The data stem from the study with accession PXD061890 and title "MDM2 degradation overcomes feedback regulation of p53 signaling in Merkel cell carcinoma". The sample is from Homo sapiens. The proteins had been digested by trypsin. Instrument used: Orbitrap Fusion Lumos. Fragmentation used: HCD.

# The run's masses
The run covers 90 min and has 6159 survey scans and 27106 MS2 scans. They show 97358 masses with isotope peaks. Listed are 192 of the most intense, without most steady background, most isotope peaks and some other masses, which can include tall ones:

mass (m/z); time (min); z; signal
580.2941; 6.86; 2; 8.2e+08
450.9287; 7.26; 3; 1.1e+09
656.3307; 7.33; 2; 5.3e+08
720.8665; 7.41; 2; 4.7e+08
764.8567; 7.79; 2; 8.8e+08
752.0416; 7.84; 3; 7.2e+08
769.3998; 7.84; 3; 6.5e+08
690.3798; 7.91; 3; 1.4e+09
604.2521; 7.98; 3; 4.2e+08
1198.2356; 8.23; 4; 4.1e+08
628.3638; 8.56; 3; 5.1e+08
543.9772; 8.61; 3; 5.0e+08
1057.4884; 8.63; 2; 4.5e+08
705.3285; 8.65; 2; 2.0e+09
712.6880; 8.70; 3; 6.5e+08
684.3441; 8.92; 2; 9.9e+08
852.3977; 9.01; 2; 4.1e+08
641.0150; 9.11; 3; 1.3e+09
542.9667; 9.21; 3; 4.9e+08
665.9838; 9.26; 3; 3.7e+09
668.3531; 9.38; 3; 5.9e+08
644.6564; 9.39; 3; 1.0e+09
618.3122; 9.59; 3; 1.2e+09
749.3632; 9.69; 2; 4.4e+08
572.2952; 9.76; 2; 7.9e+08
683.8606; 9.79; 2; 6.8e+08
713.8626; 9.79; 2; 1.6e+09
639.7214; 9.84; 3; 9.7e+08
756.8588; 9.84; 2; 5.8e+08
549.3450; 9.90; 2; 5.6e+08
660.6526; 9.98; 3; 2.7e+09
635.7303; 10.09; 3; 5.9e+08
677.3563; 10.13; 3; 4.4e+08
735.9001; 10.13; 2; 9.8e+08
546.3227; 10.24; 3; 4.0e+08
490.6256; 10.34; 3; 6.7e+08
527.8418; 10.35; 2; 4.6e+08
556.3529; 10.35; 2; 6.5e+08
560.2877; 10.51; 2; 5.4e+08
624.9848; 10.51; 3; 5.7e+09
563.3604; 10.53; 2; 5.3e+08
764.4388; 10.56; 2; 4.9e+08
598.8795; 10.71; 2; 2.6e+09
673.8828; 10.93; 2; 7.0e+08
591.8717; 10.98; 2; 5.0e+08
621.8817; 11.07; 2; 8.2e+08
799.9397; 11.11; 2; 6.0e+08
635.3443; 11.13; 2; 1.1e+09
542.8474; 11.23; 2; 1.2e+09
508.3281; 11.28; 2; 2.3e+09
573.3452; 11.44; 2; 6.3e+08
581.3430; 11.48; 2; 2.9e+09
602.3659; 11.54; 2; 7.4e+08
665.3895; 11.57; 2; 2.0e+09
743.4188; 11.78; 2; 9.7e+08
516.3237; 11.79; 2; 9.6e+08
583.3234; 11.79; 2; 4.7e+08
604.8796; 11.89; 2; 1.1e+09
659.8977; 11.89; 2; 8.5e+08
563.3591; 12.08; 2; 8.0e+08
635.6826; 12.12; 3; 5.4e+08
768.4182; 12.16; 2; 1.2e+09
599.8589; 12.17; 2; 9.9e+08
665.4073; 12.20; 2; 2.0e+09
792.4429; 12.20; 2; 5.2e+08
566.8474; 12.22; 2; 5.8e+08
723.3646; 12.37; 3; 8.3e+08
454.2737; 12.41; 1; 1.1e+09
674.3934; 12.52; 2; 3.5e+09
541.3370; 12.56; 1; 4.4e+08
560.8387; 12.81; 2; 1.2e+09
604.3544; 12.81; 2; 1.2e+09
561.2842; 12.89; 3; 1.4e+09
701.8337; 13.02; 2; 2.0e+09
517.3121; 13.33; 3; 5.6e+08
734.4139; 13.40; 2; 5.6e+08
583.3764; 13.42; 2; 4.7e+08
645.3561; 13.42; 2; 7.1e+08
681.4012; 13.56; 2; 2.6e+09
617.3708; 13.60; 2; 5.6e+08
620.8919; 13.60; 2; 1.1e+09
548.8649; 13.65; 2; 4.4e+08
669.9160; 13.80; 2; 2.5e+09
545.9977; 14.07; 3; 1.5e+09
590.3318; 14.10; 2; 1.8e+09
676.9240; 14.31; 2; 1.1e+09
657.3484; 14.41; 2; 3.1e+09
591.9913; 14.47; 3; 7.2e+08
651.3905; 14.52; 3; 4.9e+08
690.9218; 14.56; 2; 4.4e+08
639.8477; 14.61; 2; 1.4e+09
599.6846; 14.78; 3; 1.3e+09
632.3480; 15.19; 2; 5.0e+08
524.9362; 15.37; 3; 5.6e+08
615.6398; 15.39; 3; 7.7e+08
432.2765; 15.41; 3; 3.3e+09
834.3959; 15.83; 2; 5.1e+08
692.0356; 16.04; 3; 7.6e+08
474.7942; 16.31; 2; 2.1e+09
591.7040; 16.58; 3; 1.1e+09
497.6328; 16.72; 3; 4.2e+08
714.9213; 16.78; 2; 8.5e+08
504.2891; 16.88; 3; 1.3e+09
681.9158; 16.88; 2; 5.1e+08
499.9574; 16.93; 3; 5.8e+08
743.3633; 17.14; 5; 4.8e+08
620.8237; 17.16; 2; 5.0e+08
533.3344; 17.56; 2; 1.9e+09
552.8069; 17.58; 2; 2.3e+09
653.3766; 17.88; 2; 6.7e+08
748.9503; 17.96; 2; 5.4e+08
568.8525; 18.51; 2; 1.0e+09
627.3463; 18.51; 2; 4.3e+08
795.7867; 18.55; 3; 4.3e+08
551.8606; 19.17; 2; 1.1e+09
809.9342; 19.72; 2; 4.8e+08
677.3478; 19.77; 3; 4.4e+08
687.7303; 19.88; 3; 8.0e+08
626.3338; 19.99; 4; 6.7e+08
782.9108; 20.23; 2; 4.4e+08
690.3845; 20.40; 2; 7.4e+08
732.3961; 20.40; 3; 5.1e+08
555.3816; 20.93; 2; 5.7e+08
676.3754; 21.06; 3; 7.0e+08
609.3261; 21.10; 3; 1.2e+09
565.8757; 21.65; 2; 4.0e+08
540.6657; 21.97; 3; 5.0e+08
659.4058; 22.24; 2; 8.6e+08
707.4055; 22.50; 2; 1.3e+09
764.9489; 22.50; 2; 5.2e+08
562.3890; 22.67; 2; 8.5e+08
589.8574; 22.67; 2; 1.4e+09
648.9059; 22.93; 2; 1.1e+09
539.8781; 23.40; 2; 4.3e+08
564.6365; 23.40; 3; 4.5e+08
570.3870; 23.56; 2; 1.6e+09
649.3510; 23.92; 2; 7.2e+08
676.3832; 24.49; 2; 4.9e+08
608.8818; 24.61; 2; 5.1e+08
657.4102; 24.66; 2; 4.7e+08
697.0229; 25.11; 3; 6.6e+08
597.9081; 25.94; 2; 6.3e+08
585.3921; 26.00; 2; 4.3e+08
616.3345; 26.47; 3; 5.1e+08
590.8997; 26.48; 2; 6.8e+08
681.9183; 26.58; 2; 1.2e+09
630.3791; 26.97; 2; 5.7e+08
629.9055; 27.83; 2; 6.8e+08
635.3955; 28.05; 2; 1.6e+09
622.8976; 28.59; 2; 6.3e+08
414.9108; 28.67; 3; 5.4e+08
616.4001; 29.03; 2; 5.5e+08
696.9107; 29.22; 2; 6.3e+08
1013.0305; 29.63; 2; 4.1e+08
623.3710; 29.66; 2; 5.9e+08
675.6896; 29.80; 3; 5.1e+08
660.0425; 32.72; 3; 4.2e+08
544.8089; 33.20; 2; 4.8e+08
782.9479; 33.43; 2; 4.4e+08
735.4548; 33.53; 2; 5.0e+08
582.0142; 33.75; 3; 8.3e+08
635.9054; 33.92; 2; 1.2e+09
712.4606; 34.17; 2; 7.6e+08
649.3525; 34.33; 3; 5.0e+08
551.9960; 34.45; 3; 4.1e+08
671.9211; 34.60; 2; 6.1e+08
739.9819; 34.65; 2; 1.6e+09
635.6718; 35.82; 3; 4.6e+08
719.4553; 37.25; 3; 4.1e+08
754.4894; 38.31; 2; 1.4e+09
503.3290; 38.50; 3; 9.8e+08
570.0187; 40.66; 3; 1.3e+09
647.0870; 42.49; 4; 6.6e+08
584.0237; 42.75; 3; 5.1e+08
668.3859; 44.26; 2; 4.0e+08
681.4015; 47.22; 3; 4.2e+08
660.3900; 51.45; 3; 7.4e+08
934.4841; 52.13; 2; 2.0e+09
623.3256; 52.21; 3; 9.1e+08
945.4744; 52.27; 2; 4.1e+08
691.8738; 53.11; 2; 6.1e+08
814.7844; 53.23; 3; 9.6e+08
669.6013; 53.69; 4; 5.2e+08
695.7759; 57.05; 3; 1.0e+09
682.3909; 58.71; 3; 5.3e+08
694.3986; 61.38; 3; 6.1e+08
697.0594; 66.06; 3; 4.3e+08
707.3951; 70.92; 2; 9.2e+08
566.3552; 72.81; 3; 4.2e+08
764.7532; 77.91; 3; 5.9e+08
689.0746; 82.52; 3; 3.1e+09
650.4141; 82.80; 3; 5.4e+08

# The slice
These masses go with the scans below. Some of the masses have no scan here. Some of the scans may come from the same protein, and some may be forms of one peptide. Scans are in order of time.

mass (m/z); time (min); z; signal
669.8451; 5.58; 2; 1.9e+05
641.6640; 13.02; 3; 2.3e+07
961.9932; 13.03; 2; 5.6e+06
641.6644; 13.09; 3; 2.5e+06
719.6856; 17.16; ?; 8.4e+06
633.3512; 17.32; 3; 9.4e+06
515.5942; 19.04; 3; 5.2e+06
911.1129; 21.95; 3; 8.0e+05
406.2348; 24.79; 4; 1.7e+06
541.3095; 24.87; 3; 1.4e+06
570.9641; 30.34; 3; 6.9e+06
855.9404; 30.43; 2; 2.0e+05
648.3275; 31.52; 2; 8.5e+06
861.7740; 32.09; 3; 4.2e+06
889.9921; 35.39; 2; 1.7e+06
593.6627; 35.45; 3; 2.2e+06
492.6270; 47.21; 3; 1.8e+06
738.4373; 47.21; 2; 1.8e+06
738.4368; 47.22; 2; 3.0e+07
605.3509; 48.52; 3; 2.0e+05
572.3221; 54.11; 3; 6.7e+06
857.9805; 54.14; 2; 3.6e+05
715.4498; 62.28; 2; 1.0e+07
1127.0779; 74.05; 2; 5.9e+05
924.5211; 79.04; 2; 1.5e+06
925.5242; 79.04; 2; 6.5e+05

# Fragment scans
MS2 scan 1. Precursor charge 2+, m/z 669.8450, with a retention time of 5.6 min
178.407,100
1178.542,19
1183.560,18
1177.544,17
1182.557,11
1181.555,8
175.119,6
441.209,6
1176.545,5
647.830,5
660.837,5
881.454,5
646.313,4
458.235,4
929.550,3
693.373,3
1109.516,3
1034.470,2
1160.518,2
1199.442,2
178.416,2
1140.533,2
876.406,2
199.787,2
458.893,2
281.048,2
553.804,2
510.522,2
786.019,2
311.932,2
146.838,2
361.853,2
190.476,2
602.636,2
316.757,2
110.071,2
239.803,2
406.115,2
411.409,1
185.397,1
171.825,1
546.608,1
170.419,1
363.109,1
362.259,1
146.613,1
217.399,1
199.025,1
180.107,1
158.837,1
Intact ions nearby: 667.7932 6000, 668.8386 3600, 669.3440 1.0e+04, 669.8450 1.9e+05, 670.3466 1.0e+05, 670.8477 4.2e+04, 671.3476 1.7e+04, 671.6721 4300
Fragment ions: 175.119 y1, 441.209 y4-NH3, 660.837 precursor-H2O(2+), 881.454 b6, 646.313 y6, 458.235 y4, 693.373 b4, 876.406 y8
Assignment: (tmtpro)-SATESTPGER
Confidence: fairly confident
From: Chromodomain-helicase-DNA-binding protein 3 (CHD3, Q12873)

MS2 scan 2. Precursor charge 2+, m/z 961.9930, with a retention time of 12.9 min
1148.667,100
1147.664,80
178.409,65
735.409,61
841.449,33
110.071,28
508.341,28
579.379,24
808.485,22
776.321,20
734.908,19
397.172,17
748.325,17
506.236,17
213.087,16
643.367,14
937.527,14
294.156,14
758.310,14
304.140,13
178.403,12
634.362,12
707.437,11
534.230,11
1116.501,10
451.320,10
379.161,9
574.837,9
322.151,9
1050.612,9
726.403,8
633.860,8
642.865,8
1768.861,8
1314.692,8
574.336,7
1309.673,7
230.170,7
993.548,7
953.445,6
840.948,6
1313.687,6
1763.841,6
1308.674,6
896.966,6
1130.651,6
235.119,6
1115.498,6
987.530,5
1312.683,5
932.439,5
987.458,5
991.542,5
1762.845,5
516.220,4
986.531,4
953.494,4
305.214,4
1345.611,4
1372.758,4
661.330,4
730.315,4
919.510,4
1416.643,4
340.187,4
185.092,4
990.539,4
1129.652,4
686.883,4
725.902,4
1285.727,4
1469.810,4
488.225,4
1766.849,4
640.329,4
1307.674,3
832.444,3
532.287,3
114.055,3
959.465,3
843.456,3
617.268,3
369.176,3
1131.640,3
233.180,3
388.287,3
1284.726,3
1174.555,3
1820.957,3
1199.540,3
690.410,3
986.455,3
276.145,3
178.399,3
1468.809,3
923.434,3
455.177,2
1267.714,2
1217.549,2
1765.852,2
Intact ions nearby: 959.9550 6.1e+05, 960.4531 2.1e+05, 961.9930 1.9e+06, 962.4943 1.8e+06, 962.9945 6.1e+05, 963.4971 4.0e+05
Fragment ions: 1148.667 y8 M+1, 1147.664 y8, 110.071 H immonium, 508.341 y2, 579.379 y3, 808.485 y5, 776.321 b7, 734.908 y11(2+), 397.172 PDPS internal, 748.325 a7, 937.527 y6, 758.310 b7-H2O, 304.140 PSH-H2O internal, 634.362 y9-H2O(2+) M+1, 707.437 y4, 534.230 PDPSH internal, 451.320 y1, 574.837 y8(2+) M+1, 322.151 PSH internal, 1050.612 y7, 633.860 y9-H2O(2+), 642.865 y9(2+), 574.336 y8(2+), 840.948 y13(2+), 1115.498 b10, 305.214 cleaved tag, 661.330 PSHPLE internal, 919.510 y6-H2O, 340.187 PLE internal, 1129.652 y8-H2O, 725.902 y11-H2O(2+), 1285.727 y9 M+1, 1469.810 y11 M+1, 640.329 PLETQA internal, 532.287 PSHPL internal, 114.055 b1, 1284.726 y9, 690.410 y4-NH3, 986.455 b9, 1468.809 y11, 455.177 b4
Assignment: (ac)-AEPDPSHPLETQAGK(tmtpro)
Confidence: confident
From: NAD-dependent protein deacetylase sirtuin-2 (SIRT2, Q8IXJ6)

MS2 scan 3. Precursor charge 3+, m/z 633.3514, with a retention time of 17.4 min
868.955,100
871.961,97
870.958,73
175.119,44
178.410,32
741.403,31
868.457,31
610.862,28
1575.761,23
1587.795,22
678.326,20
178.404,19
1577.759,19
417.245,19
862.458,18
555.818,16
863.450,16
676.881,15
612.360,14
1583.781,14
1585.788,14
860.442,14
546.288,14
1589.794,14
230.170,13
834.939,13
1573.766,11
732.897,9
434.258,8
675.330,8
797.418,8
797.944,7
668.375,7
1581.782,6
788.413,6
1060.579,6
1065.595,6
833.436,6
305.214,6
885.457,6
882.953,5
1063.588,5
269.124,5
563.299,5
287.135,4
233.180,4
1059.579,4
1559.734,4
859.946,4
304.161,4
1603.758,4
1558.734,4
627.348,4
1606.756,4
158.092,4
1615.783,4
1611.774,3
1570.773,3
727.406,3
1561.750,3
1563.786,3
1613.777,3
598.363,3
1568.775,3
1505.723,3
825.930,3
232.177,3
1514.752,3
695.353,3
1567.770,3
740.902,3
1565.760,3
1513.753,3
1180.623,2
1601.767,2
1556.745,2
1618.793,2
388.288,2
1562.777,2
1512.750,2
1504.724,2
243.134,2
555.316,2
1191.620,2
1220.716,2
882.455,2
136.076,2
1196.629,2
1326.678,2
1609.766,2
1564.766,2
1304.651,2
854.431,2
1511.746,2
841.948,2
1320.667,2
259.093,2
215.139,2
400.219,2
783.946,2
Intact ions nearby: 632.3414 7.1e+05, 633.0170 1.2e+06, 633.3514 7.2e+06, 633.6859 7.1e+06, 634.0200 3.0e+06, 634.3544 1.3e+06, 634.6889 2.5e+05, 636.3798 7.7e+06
Fragment ions: 175.119 y1, 741.403 b7(2+), 610.862 y7(2+), 678.326 b3, 417.245 y3, 862.458 b9(2+), 555.818 b4(2+), 676.881 b6(2+), 612.360 b5(2+), 546.288 y4, 732.897 y9(2+), 434.258 b1, 675.330 y5, 797.944 b8(2+), 668.375 y8(2+), 788.413 y6, 305.214 cleaved tag, 563.299 b2, 287.135 y2-NH3, 304.161 y2, 627.348 precursor-H2O(3+), 158.092 y1-NH3, 1220.716 y7, 400.219 y3-NH3
Assignment: (tmtpro)-EEDK(tmtpro)IEEIER
Confidence: confident
From: Chromodomain-helicase-DNA-binding protein 3 (CHD3, Q12873)

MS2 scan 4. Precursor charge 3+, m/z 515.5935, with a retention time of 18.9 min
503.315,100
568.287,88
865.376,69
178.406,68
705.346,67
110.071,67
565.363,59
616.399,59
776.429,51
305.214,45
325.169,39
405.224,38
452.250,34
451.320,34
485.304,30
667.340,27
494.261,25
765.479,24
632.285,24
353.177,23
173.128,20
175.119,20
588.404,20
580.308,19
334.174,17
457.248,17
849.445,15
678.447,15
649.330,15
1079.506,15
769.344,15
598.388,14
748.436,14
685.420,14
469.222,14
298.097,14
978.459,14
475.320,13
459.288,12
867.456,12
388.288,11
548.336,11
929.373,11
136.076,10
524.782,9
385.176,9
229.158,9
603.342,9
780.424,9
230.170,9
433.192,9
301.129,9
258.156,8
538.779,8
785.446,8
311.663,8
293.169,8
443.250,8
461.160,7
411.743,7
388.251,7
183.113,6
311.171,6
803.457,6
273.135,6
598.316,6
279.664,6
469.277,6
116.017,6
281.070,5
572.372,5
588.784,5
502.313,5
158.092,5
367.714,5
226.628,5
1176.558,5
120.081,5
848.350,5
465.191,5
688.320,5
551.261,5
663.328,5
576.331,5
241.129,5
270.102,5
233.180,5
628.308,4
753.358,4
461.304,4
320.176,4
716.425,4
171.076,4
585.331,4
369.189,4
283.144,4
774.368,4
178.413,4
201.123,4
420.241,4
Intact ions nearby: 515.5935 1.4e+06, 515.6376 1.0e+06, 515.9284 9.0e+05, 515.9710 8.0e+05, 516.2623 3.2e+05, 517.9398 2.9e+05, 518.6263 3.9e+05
Fragment ions: 503.315 b2, 568.287 y4-CH4SO, 865.376 y6-CH4SO, 705.346 y5-CH4SO, 110.071 H immonium, 616.399 b3, 776.429 b4, 305.214 cleaved tag, 405.224 y3-CH4SO, 485.304 b2-H2O, 494.261 precursor-CH4SO(3+), 632.285 y4, 353.177 y5-CH4SO(2+), 175.119 y1, 588.404 a3, 457.248 b5(2+), 1079.506 y8-CH4SO, 769.344 y5, 598.388 b3-H2O, 748.436 a4, 469.222 y3, 978.459 y7-CH4SO, 475.320 a2, 929.373 y6, 136.076 Y immonium, 385.176 y5(2+), 433.192 y6-CH4SO(2+), 258.156 y2-CH4SO, 538.779 b6(2+), 461.160 C(cam)HY internal, 158.092 y1-NH3, 120.081 F immonium, 465.191 y6(2+)
Assignment: (tmtpro)-PTIC(cam)HYFM(ox)R
Confidence: confident
From: NAD-dependent protein deacetylase sirtuin-2 (SIRT2, Q8IXJ6)

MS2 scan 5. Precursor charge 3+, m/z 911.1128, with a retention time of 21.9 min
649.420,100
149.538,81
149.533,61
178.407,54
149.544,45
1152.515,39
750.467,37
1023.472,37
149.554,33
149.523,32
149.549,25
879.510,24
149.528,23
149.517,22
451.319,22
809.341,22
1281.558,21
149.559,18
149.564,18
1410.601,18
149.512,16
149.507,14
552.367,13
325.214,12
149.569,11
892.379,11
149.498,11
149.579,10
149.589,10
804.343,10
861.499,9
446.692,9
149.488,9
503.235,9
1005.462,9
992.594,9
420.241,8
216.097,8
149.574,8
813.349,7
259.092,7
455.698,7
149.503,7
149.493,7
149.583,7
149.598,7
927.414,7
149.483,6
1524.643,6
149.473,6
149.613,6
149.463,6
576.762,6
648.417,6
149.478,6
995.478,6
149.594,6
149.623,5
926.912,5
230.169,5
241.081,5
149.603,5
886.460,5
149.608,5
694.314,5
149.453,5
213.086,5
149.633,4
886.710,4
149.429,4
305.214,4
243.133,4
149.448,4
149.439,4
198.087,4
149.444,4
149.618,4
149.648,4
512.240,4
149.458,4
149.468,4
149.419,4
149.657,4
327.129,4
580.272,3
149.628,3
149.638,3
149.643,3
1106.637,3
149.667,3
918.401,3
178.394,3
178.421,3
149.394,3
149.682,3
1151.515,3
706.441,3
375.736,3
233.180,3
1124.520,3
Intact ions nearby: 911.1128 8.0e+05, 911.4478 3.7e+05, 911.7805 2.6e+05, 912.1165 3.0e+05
Fragment ions: 649.420 y3, 1152.515 b7, 750.467 y4, 1023.472 b6, 879.510 y5, 451.319 y1, 809.341 b4, 1281.558 b8, 1410.601 b9, 552.367 y2, 325.214 y3(2+), 892.379 b5-H2O, 861.499 y5-H2O, 1005.462 b6-H2O, 992.594 y6, 420.241 b1, 1524.643 b10, 995.478 a6, 694.314 b3, 305.214 cleaved tag, 580.272 b2, 1106.637 y7, 375.736 y4(2+), 1124.520 a7
Assignment: (tmtpro)-DC(cam)NDTLEEENTNLETPTK(tmtpro)
Confidence: confident
From: tRNA pseudouridine(38/39) synthase (PUS3, Q9BZE2)

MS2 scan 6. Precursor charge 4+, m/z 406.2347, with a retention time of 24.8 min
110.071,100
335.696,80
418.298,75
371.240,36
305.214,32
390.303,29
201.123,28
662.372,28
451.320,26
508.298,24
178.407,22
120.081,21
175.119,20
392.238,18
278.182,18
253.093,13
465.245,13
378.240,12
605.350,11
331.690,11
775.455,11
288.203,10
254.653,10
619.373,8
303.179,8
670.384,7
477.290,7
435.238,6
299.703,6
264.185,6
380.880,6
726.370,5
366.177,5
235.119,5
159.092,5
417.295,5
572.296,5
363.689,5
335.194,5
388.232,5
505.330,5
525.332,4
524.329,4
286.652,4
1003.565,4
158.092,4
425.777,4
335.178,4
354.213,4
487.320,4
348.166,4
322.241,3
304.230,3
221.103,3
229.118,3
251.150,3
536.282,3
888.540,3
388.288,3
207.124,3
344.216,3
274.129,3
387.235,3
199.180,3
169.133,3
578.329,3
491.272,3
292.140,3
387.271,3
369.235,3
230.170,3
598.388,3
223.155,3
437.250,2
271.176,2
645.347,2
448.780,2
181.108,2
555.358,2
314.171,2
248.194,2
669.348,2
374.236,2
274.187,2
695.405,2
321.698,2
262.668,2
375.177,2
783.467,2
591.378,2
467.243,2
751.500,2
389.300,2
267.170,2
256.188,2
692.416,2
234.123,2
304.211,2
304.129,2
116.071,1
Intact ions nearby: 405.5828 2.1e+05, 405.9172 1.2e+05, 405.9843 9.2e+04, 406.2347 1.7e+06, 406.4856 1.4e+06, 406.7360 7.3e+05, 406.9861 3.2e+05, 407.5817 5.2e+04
Fragment ions: 110.071 H immonium, 335.696 b3(2+), 418.298 b1, 371.240 y3-CH4SO, 305.214 cleaved tag, 390.303 a1, 201.123 DL-CO internal, 662.372 y6-CH4SO, 508.298 y4-CH4SO, 175.119 y1, 392.238 b4(2+), 278.182 b2(2+), 253.093 HD internal, 605.350 y5-CH4SO, 331.690 y6-CH4SO(2+), 775.455 y7-CH4SO, 288.203 y2, 254.653 y4-CH4SO(2+), 303.179 y5-CH4SO(2+), 670.384 b3, 477.290 b6(2+), 435.238 y3, 726.370 y6, 366.177 HDL internal, 235.119 PH internal, 572.296 y4, 363.689 y6(2+), 286.652 y4(2+), 1003.565 y9-CH4SO, 158.092 y1-NH3, 335.178 y5(2+), 229.118 DL internal, 888.540 y8-CH4SO, 207.124 PH-CO internal, 292.140 GPH internal, 271.176 y2-NH3, 448.780 b5(2+), 555.358 b2, 669.348 y5, 783.467 b4
Assignment: (tmtpro)-LHDLLGPHM(ox)LR
Confidence: confident
From: Chromodomain-helicase-DNA-binding protein 3 (CHD3, Q12873) (or a close relative)

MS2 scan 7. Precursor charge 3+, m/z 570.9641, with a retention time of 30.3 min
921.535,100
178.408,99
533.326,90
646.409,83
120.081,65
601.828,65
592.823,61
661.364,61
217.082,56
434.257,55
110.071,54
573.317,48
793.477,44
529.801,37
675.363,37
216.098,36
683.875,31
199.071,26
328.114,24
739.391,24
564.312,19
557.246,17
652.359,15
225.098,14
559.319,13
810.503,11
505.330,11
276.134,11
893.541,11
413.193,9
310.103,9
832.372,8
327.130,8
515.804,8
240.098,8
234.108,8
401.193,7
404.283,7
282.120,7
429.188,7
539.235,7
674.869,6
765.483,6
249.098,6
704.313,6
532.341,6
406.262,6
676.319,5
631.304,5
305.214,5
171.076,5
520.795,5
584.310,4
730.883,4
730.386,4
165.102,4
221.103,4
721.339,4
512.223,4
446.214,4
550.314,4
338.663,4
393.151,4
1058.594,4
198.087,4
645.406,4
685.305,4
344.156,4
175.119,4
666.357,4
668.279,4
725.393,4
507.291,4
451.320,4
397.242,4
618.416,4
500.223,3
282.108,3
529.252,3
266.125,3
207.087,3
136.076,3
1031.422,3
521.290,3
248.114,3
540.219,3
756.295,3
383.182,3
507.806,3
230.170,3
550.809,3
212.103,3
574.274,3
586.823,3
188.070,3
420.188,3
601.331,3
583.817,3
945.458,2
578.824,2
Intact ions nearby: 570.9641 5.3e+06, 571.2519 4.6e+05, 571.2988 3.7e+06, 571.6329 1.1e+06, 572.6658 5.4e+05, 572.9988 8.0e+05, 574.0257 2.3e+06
Fragment ions: 921.535 b5, 533.326 b2, 646.409 b3, 120.081 F immonium, 601.828 b8(2+), 592.823 b8-H2O(2+), 217.082 y2-NH3, 434.257 b1, 110.071 H immonium, 573.317 b7(2+), 793.477 b4, 529.801 b6(2+), 675.363 b9(2+), 216.098 y2-H2O, 739.391 b10(2+), 564.312 b7-H2O(2+), 225.098 HS internal, 505.330 a2, 276.134 FQ internal, 893.541 a5, 413.193 FQH internal, 234.108 y2, 282.120 HSG internal, 429.188 HSGF internal, 765.483 a4, 406.262 a1, 305.214 cleaved tag, 520.795 b6-H2O(2+), 730.883 b10-NH3(2+), 730.386 b10-H2O(2+), 1058.594 b6, 344.156 y3-H2O, 666.357 b9-H2O(2+), 618.416 a3, 500.223 FQHS internal, 266.125 QH internal, 207.087 HS-H2O internal, 521.290 b6-NH3(2+), 420.188 SGFQ internal
Assignment: (tmtpro)-EVLFQHSGFQQS
Confidence: confident
From: Phosphopantothenoylcysteine decarboxylase (PPCDC, Q96CD2)

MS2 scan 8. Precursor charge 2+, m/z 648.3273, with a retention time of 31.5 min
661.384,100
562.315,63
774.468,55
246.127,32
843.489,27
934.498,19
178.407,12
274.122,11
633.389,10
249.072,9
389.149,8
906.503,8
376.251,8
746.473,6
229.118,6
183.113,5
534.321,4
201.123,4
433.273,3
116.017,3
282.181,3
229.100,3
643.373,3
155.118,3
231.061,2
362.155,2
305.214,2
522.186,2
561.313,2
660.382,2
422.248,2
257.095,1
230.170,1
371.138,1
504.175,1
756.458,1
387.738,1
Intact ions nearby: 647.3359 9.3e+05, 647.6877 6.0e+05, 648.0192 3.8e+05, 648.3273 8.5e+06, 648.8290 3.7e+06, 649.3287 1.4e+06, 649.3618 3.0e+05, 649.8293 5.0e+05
Fragment ions: 661.384 b4, 562.315 b3, 774.468 b5, 246.127 IC(cam)-CO internal, 934.498 b6, 274.122 IC(cam) internal, 633.389 a4, 249.072 y2, 389.149 C(cam)ID internal, 906.503 a6, 376.251 b1, 746.473 a5, 229.118 EV internal, 534.321 a3, 201.123 EV-CO internal, 433.273 b2, 643.373 b4-H2O, 231.061 y2-H2O, 362.155 y3, 305.214 cleaved tag, 522.186 y4, 504.175 y4-H2O, 756.458 b5-H2O
Assignment: (tmtpro)-AGEVIC(cam)IDD
Confidence: confident
From: Chromodomain-helicase-DNA-binding protein 3 (CHD3, Q12873)

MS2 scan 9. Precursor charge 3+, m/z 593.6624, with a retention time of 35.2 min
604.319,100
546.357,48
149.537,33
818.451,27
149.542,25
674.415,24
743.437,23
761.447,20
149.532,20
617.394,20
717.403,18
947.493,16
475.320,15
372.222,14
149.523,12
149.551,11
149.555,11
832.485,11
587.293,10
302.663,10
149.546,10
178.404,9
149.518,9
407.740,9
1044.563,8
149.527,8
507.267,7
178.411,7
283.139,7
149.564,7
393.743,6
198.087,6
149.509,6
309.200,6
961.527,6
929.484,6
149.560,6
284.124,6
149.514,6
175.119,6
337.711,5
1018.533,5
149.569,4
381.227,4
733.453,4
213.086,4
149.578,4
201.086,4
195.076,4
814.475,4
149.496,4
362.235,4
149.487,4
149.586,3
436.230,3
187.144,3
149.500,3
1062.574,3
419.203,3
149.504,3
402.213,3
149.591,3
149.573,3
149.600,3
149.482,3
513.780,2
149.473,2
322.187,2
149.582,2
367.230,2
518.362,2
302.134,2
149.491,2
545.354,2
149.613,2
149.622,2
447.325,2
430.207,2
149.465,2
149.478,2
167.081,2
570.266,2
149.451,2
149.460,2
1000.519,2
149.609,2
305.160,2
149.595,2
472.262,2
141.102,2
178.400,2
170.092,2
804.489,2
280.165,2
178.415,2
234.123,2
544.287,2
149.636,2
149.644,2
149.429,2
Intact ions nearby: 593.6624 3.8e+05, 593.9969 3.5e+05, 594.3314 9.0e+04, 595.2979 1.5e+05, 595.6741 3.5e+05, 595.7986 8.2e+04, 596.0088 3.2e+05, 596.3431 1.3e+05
Fragment ions: 604.319 y5, 546.357 b3, 818.451 y7, 674.415 b5, 743.437 b6-H2O, 761.447 b6, 617.394 b4, 717.403 y6, 947.493 y8, 475.320 b2, 832.485 b7, 587.293 y5-NH3, 302.663 y5(2+), 1044.563 b9-H2O, 507.267 y4, 283.139 PAN internal, 961.527 b8, 929.484 y8-H2O, 284.124 AET-H2O internal, 175.119 y1, 1018.533 y9, 733.453 a6, 201.086 AE internal, 814.475 b7-H2O, 362.235 b1, 436.230 y3, 1062.574 b9, 419.203 y3-NH3, 322.187 y2, 518.362 a3, 302.134 AET internal, 447.325 a2, 430.207 PANF internal, 1000.519 y9-H2O, 305.160 y2-NH3, 804.489 a7
Assignment: (tmtpro)-GLAAGSAETLPANFR
Confidence: confident
From: Liprin-alpha-1 (PPFIA1, Q13136)

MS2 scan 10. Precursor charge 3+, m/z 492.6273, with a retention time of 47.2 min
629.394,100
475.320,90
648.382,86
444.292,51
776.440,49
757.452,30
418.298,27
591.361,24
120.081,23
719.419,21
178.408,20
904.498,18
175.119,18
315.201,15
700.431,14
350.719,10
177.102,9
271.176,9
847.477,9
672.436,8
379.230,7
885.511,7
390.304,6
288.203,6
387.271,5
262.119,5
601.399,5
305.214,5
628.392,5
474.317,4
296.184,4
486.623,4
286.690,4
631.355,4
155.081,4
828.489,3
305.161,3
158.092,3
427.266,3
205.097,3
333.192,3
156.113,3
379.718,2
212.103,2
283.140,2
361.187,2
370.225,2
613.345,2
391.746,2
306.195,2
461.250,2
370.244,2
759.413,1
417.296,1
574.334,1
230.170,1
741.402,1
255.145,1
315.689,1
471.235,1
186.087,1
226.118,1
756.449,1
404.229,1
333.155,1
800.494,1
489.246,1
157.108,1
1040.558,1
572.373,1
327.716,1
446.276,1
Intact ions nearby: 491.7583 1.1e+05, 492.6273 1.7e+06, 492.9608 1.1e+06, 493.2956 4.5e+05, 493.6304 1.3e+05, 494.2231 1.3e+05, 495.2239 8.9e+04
Fragment ions: 629.394 b4, 475.320 b2, 648.382 y6, 444.292 y4, 776.440 y8, 757.452 b6, 418.298 b1, 591.361 y5, 120.081 F immonium, 719.419 y7, 904.498 y10, 175.119 y1, 700.431 b5, 177.102 GF-CO internal, 271.176 y2-NH3, 847.477 y9, 672.436 a5, 885.511 b8, 390.304 a1, 288.203 y2, 387.271 y3, 262.119 GFG internal, 601.399 a4, 305.214 cleaved tag, 296.184 y5(2+), 486.623 precursor-H2O(3+), 631.355 y6-NH3, 155.081 GP internal, 828.489 b7, 158.092 y1-NH3, 427.266 y4-NH3, 205.097 GF internal, 212.103 GPG internal, 283.140 GPGA internal, 361.187 GFGV internal, 370.244 y3-NH3, 759.413 y8-NH3, 574.334 y5-NH3, 186.087 GAG internal, 226.118 PGA internal, 333.155 GAGF internal, 800.494 a7, 157.108 y1-H2O, 572.373 b3
Assignment: (tmtpro)-LGPGAGAGFGVLR
Confidence: confident
From: PHD finger protein 23 (PHF23, Q9BUL5)

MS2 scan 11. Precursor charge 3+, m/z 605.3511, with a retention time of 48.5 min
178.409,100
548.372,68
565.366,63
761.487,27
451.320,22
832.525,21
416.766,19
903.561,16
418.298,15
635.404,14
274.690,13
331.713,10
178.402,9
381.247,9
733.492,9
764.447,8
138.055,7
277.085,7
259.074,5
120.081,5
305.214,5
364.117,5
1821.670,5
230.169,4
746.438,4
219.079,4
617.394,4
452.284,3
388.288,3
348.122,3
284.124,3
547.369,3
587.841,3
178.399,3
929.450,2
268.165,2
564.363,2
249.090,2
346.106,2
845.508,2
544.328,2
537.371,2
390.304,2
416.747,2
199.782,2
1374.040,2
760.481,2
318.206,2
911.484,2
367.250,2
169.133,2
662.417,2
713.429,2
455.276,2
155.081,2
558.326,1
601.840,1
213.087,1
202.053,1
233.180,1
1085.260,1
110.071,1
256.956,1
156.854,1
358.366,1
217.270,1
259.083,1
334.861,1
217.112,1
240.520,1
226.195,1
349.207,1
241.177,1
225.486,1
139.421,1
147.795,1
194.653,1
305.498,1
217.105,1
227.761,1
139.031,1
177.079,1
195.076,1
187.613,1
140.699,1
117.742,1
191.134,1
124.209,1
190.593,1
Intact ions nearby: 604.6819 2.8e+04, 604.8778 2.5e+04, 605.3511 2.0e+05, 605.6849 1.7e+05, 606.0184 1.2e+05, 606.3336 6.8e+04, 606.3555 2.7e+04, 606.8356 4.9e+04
Fragment ions: 548.372 y2, 565.366 b2, 761.487 b4, 451.320 y1, 832.525 b5, 903.561 b6, 418.298 b1, 635.404 y3, 274.690 y2(2+), 733.492 a4, 764.447 y4, 277.085 M(ox)E internal, 259.074 M(ox)E-H2O internal, 120.081 F immonium, 305.214 cleaved tag, 364.117 M(ox)ES internal, 746.438 y4-H2O, 219.079 AM(ox) internal, 617.394 y3-H2O, 348.122 AM(ox)E internal, 268.165 PVA internal, 249.090 M(ox)E-CO internal, 346.106 M(ox)ES-H2O internal, 537.371 a2, 390.304 a1, 318.206 y3(2+), 911.484 y5, 662.417 b3
Assignment: (tmtpro)-LFPVAAM(ox)ESPK(tmtpro)
Confidence: confident
From: Chromodomain-helicase-DNA-binding protein 3 (CHD3, Q12873)

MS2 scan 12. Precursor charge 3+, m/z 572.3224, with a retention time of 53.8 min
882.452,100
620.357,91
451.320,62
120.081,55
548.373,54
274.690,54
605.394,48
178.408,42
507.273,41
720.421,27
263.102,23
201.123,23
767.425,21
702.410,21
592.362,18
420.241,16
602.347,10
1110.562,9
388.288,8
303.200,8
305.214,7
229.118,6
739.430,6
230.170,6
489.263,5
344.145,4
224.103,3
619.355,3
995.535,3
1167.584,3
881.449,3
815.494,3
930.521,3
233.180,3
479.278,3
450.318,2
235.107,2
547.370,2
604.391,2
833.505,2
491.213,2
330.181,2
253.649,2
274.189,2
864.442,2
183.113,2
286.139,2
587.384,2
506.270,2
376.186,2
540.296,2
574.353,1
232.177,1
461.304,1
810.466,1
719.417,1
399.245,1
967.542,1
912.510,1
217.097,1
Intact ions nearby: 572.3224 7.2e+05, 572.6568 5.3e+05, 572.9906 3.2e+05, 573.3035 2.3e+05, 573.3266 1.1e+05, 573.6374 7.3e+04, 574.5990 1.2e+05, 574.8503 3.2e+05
Fragment ions: 882.452 b5, 620.357 b3, 451.320 y1, 120.081 F immonium, 548.373 y2, 274.690 y2(2+), 605.394 y3, 507.273 b2, 720.421 y4, 263.102 FD internal, 201.123 SL internal, 767.425 b4, 702.410 y4-H2O, 592.362 a3, 420.241 b1, 602.347 b3-H2O, 1110.562 b7, 303.200 y3(2+), 305.214 cleaved tag, 229.118 DL internal, 739.430 a4, 489.263 b2-H2O, 344.145 DLD internal, 995.535 b6, 1167.584 b8, 815.494 y5-H2O, 930.521 y6-H2O, 479.278 a2, 235.107 FD-CO internal, 833.505 y5, 491.213 FDLD internal, 864.442 b5-H2O, 183.113 SL-H2O internal, 286.139 LDG internal, 587.384 y3-H2O, 376.186 LFD internal, 967.542 a6
Assignment: (tmtpro)-DSLFDLDGPK(tmtpro)
Confidence: confident
From: PHD finger protein 23 (PHF23, Q9BUL5)

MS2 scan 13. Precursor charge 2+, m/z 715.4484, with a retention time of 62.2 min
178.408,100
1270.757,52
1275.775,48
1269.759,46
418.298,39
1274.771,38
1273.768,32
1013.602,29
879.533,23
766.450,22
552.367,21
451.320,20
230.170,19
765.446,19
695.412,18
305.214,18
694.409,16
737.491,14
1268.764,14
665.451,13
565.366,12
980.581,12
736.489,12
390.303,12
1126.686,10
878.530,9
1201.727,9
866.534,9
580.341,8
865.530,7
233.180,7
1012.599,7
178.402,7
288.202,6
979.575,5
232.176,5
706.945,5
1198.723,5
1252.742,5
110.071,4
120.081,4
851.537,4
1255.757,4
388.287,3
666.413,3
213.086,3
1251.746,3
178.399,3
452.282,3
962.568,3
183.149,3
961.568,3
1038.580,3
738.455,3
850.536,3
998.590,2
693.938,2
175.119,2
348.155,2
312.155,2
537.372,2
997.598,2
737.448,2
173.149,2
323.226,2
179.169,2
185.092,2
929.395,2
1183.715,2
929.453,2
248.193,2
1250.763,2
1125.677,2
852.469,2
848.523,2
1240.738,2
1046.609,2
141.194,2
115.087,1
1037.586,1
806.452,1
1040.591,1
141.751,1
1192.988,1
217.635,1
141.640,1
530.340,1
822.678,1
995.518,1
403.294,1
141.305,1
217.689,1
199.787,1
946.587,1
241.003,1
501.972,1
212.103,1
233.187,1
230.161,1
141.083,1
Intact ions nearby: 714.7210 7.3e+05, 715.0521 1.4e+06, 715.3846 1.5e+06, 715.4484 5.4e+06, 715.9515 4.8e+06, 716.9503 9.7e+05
Fragment ions: 418.298 b1, 552.367 y2, 451.320 y1, 765.446 b4, 305.214 cleaved tag, 694.409 b3, 665.451 y3, 565.366 b2, 736.489 y4, 390.303 a1, 878.530 b5, 865.530 y5, 1012.599 y6, 979.575 b6, 120.081 F immonium, 666.413 a3, 962.568 b6-H2O M+1, 961.568 b6-H2O, 850.536 a5, 348.155 FEA internal, 537.372 a2, 737.448 a4
Assignment: (tmtpro)-LFEALTK(tmtpro)
Confidence: confident
From: tRNA pseudouridine(38/39) synthase (PUS3, Q9BZE2)

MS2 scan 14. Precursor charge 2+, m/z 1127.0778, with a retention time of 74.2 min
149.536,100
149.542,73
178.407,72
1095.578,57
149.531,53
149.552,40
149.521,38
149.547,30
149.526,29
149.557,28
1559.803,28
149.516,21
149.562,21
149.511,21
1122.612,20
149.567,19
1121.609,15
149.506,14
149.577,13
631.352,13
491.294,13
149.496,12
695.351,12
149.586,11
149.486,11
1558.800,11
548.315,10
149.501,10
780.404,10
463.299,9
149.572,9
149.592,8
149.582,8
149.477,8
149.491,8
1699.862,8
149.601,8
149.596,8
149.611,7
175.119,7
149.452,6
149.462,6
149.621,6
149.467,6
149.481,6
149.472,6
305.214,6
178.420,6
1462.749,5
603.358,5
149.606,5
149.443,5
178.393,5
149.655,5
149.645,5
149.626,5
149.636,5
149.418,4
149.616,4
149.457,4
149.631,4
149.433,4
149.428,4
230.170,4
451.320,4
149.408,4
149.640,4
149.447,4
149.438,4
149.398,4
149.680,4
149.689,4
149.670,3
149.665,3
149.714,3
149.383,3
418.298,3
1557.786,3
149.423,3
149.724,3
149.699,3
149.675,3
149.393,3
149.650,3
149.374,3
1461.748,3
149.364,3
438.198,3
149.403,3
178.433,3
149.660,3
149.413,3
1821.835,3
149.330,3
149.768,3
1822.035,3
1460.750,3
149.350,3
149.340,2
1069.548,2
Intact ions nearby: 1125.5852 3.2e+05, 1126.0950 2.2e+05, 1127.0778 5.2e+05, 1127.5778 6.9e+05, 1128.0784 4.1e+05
Fragment ions: 1122.612 y9 M+1, 1121.609 y9, 631.352 b3-CH4SO, 491.294 b1, 695.351 b3, 1558.800 y13, 548.315 b2, 463.299 a1, 175.119 y1, 305.214 cleaved tag, 1461.748 y12
Assignment: (tmtpro)-WGM(ox)PPQDAFTTQWLVR
Confidence: fairly confident
From: Chromodomain-helicase-DNA-binding protein 3 (CHD3, Q12873)

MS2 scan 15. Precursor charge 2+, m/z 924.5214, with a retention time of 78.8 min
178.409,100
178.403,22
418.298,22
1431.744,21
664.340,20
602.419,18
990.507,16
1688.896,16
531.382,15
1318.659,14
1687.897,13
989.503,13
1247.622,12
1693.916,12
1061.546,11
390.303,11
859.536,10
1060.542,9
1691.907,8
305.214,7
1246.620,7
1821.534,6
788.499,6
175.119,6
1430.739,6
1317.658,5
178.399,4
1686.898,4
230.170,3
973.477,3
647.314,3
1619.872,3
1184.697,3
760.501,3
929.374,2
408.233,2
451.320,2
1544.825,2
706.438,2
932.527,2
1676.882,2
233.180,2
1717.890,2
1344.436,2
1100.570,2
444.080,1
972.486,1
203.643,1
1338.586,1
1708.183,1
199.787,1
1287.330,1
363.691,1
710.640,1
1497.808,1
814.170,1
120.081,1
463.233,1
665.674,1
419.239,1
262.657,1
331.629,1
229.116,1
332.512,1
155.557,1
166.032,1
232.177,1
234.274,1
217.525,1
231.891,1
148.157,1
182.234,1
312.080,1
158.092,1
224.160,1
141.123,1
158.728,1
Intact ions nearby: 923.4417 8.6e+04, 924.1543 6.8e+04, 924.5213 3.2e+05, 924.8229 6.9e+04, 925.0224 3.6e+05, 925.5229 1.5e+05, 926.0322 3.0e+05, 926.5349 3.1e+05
Fragment ions: 418.298 b1, 664.340 y6, 602.419 b3, 531.382 b2, 989.503 y9, 1061.546 y10 M+1, 390.303 a1, 859.536 b5, 1060.542 y10, 305.214 cleaved tag, 1246.620 y11, 788.499 b4, 175.119 y1, 1430.739 y13, 1317.658 y12, 647.314 y6-NH3, 1184.697 b8, 760.501 a4, 972.486 y9-NH3, 120.081 F immonium, 463.233 y4-NH3, 158.092 y1-NH3
Assignment: (tmtpro)-ILAWAPVEPSFSAR
Confidence: confident
From: tRNA pseudouridine(38/39) synthase (PUS3, Q9BZE2)

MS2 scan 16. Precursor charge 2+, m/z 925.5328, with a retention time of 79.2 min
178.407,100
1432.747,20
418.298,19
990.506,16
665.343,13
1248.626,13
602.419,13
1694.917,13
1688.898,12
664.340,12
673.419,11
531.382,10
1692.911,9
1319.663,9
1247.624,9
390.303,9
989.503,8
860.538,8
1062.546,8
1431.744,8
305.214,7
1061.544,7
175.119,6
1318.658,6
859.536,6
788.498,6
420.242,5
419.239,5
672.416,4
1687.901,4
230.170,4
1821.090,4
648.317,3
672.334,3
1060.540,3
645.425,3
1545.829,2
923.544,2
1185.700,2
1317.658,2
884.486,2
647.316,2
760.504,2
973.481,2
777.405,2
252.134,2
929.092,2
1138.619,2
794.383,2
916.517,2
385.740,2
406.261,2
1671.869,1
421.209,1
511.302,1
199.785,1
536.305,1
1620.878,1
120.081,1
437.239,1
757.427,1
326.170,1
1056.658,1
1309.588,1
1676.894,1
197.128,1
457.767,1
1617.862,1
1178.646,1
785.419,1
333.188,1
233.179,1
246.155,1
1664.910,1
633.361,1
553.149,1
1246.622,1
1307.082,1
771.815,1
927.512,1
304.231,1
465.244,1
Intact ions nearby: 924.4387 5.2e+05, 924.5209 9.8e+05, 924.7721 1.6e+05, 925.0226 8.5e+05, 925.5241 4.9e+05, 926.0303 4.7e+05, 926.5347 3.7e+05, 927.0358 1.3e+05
Fragment ions: 418.298 b1, 990.506 y9 M+1, 665.343 y6 M+1, 1248.626 y11 M+2, 602.419 b3, 664.340 y6, 531.382 b2, 1319.663 y12 M+2, 1247.624 y11 M+1, 390.303 a1, 989.503 y9, 860.538 b5 M+1, 1062.546 y10 M+2, 305.214 cleaved tag, 1061.544 y10 M+1, 175.119 y1, 1318.658 y12 M+1, 859.536 b5, 788.498 b4, 648.317 y6-NH3 M+1, 1060.540 y10, 1317.658 y12, 647.316 y6-NH3, 760.504 a4, 120.081 F immonium, 326.170 PVE internal, 333.188 y3, 246.155 y2, 1246.622 y11
Assignment: (tmtpro)-ILAWAPVEPSFSAR via the M+2 peak
Confidence: fairly confident
From: tRNA pseudouridine(38/39) synthase (PUS3, Q9BZE2)

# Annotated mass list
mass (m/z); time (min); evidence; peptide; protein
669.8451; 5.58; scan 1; (tmtpro)-SATESTPGER; CHD3
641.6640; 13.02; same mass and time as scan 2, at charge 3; (ac)-AEPDPSHPLETQAGK(tmtpro); SIRT2
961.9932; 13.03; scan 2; (ac)-AEPDPSHPLETQAGK(tmtpro); SIRT2
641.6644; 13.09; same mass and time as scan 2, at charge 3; (ac)-AEPDPSHPLETQAGK(tmtpro); SIRT2
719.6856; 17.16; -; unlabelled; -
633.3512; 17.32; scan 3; (tmtpro)-EEDK(tmtpro)IEEIER; CHD3
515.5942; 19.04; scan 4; (tmtpro)-PTIC(cam)HYFM(ox)R; SIRT2
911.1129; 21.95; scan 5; (tmtpro)-DC(cam)NDTLEEENTNLETPTK(tmtpro); PUS3
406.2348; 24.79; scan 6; (tmtpro)-LHDLLGPHM(ox)LR; CHD3 (or a close relative)
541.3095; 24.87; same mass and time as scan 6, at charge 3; (tmtpro)-LHDLLGPHM(ox)LR; CHD3 (or a close relative)
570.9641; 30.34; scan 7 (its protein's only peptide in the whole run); (tmtpro)-EVLFQHSGFQQS; PPCDC (rests on one peptide)
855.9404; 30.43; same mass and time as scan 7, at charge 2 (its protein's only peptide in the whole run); (tmtpro)-EVLFQHSGFQQS; PPCDC (rests on one peptide)
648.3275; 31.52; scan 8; (tmtpro)-AGEVIC(cam)IDD; CHD3
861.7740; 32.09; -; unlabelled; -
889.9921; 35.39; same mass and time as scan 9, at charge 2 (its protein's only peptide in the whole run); (tmtpro)-GLAAGSAETLPANFR; PPFIA1 (rests on one peptide)
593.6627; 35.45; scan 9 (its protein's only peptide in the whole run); (tmtpro)-GLAAGSAETLPANFR; PPFIA1 (rests on one peptide)
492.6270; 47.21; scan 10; (tmtpro)-LGPGAGAGFGVLR; PHF23
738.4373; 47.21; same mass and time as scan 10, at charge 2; (tmtpro)-LGPGAGAGFGVLR; PHF23
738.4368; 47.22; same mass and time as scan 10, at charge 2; (tmtpro)-LGPGAGAGFGVLR; PHF23
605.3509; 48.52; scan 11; (tmtpro)-LFPVAAM(ox)ESPK(tmtpro); CHD3
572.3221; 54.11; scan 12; (tmtpro)-DSLFDLDGPK(tmtpro); PHF23
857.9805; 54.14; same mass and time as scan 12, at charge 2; (tmtpro)-DSLFDLDGPK(tmtpro); PHF23
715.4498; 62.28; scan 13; (tmtpro)-LFEALTK(tmtpro); PUS3
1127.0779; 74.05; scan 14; (tmtpro)-WGM(ox)PPQDAFTTQWLVR; CHD3
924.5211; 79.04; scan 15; (tmtpro)-ILAWAPVEPSFSAR; PUS3
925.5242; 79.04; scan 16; (tmtpro)-ILAWAPVEPSFSAR via the M+2 peak; PUS3

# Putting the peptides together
- Scans 1, 3, 6, 8, 11 and 14: 6 peptides of Chromodomain-helicase-DNA-binding protein 3 (CHD3, Q12873). These scans cover residues 956-966, 1034-1044, 1295-1304, 1427-1442, 1641-1650 and 1992-2000 of its 2000 residues. 1 of the peptides could also come from a close relative.
- Scans 2 and 4: 2 peptides of NAD-dependent protein deacetylase sirtuin-2 (SIRT2, Q8IXJ6). These scans cover residues 2-16 and 145-153 of its 389 residues.
- Scans 5, 13, 15 and 16: 3 peptides of tRNA pseudouridine(38/39) synthase (PUS3, Q9BZE2). These scans cover residues 93-99, 174-187 and 452-469 of its 481 residues.
- Scans 10 and 12: 2 peptides of PHD finger protein 23 (PHF23, Q9BUL5). These scans cover residues 135-144 and 188-200 of its 403 residues.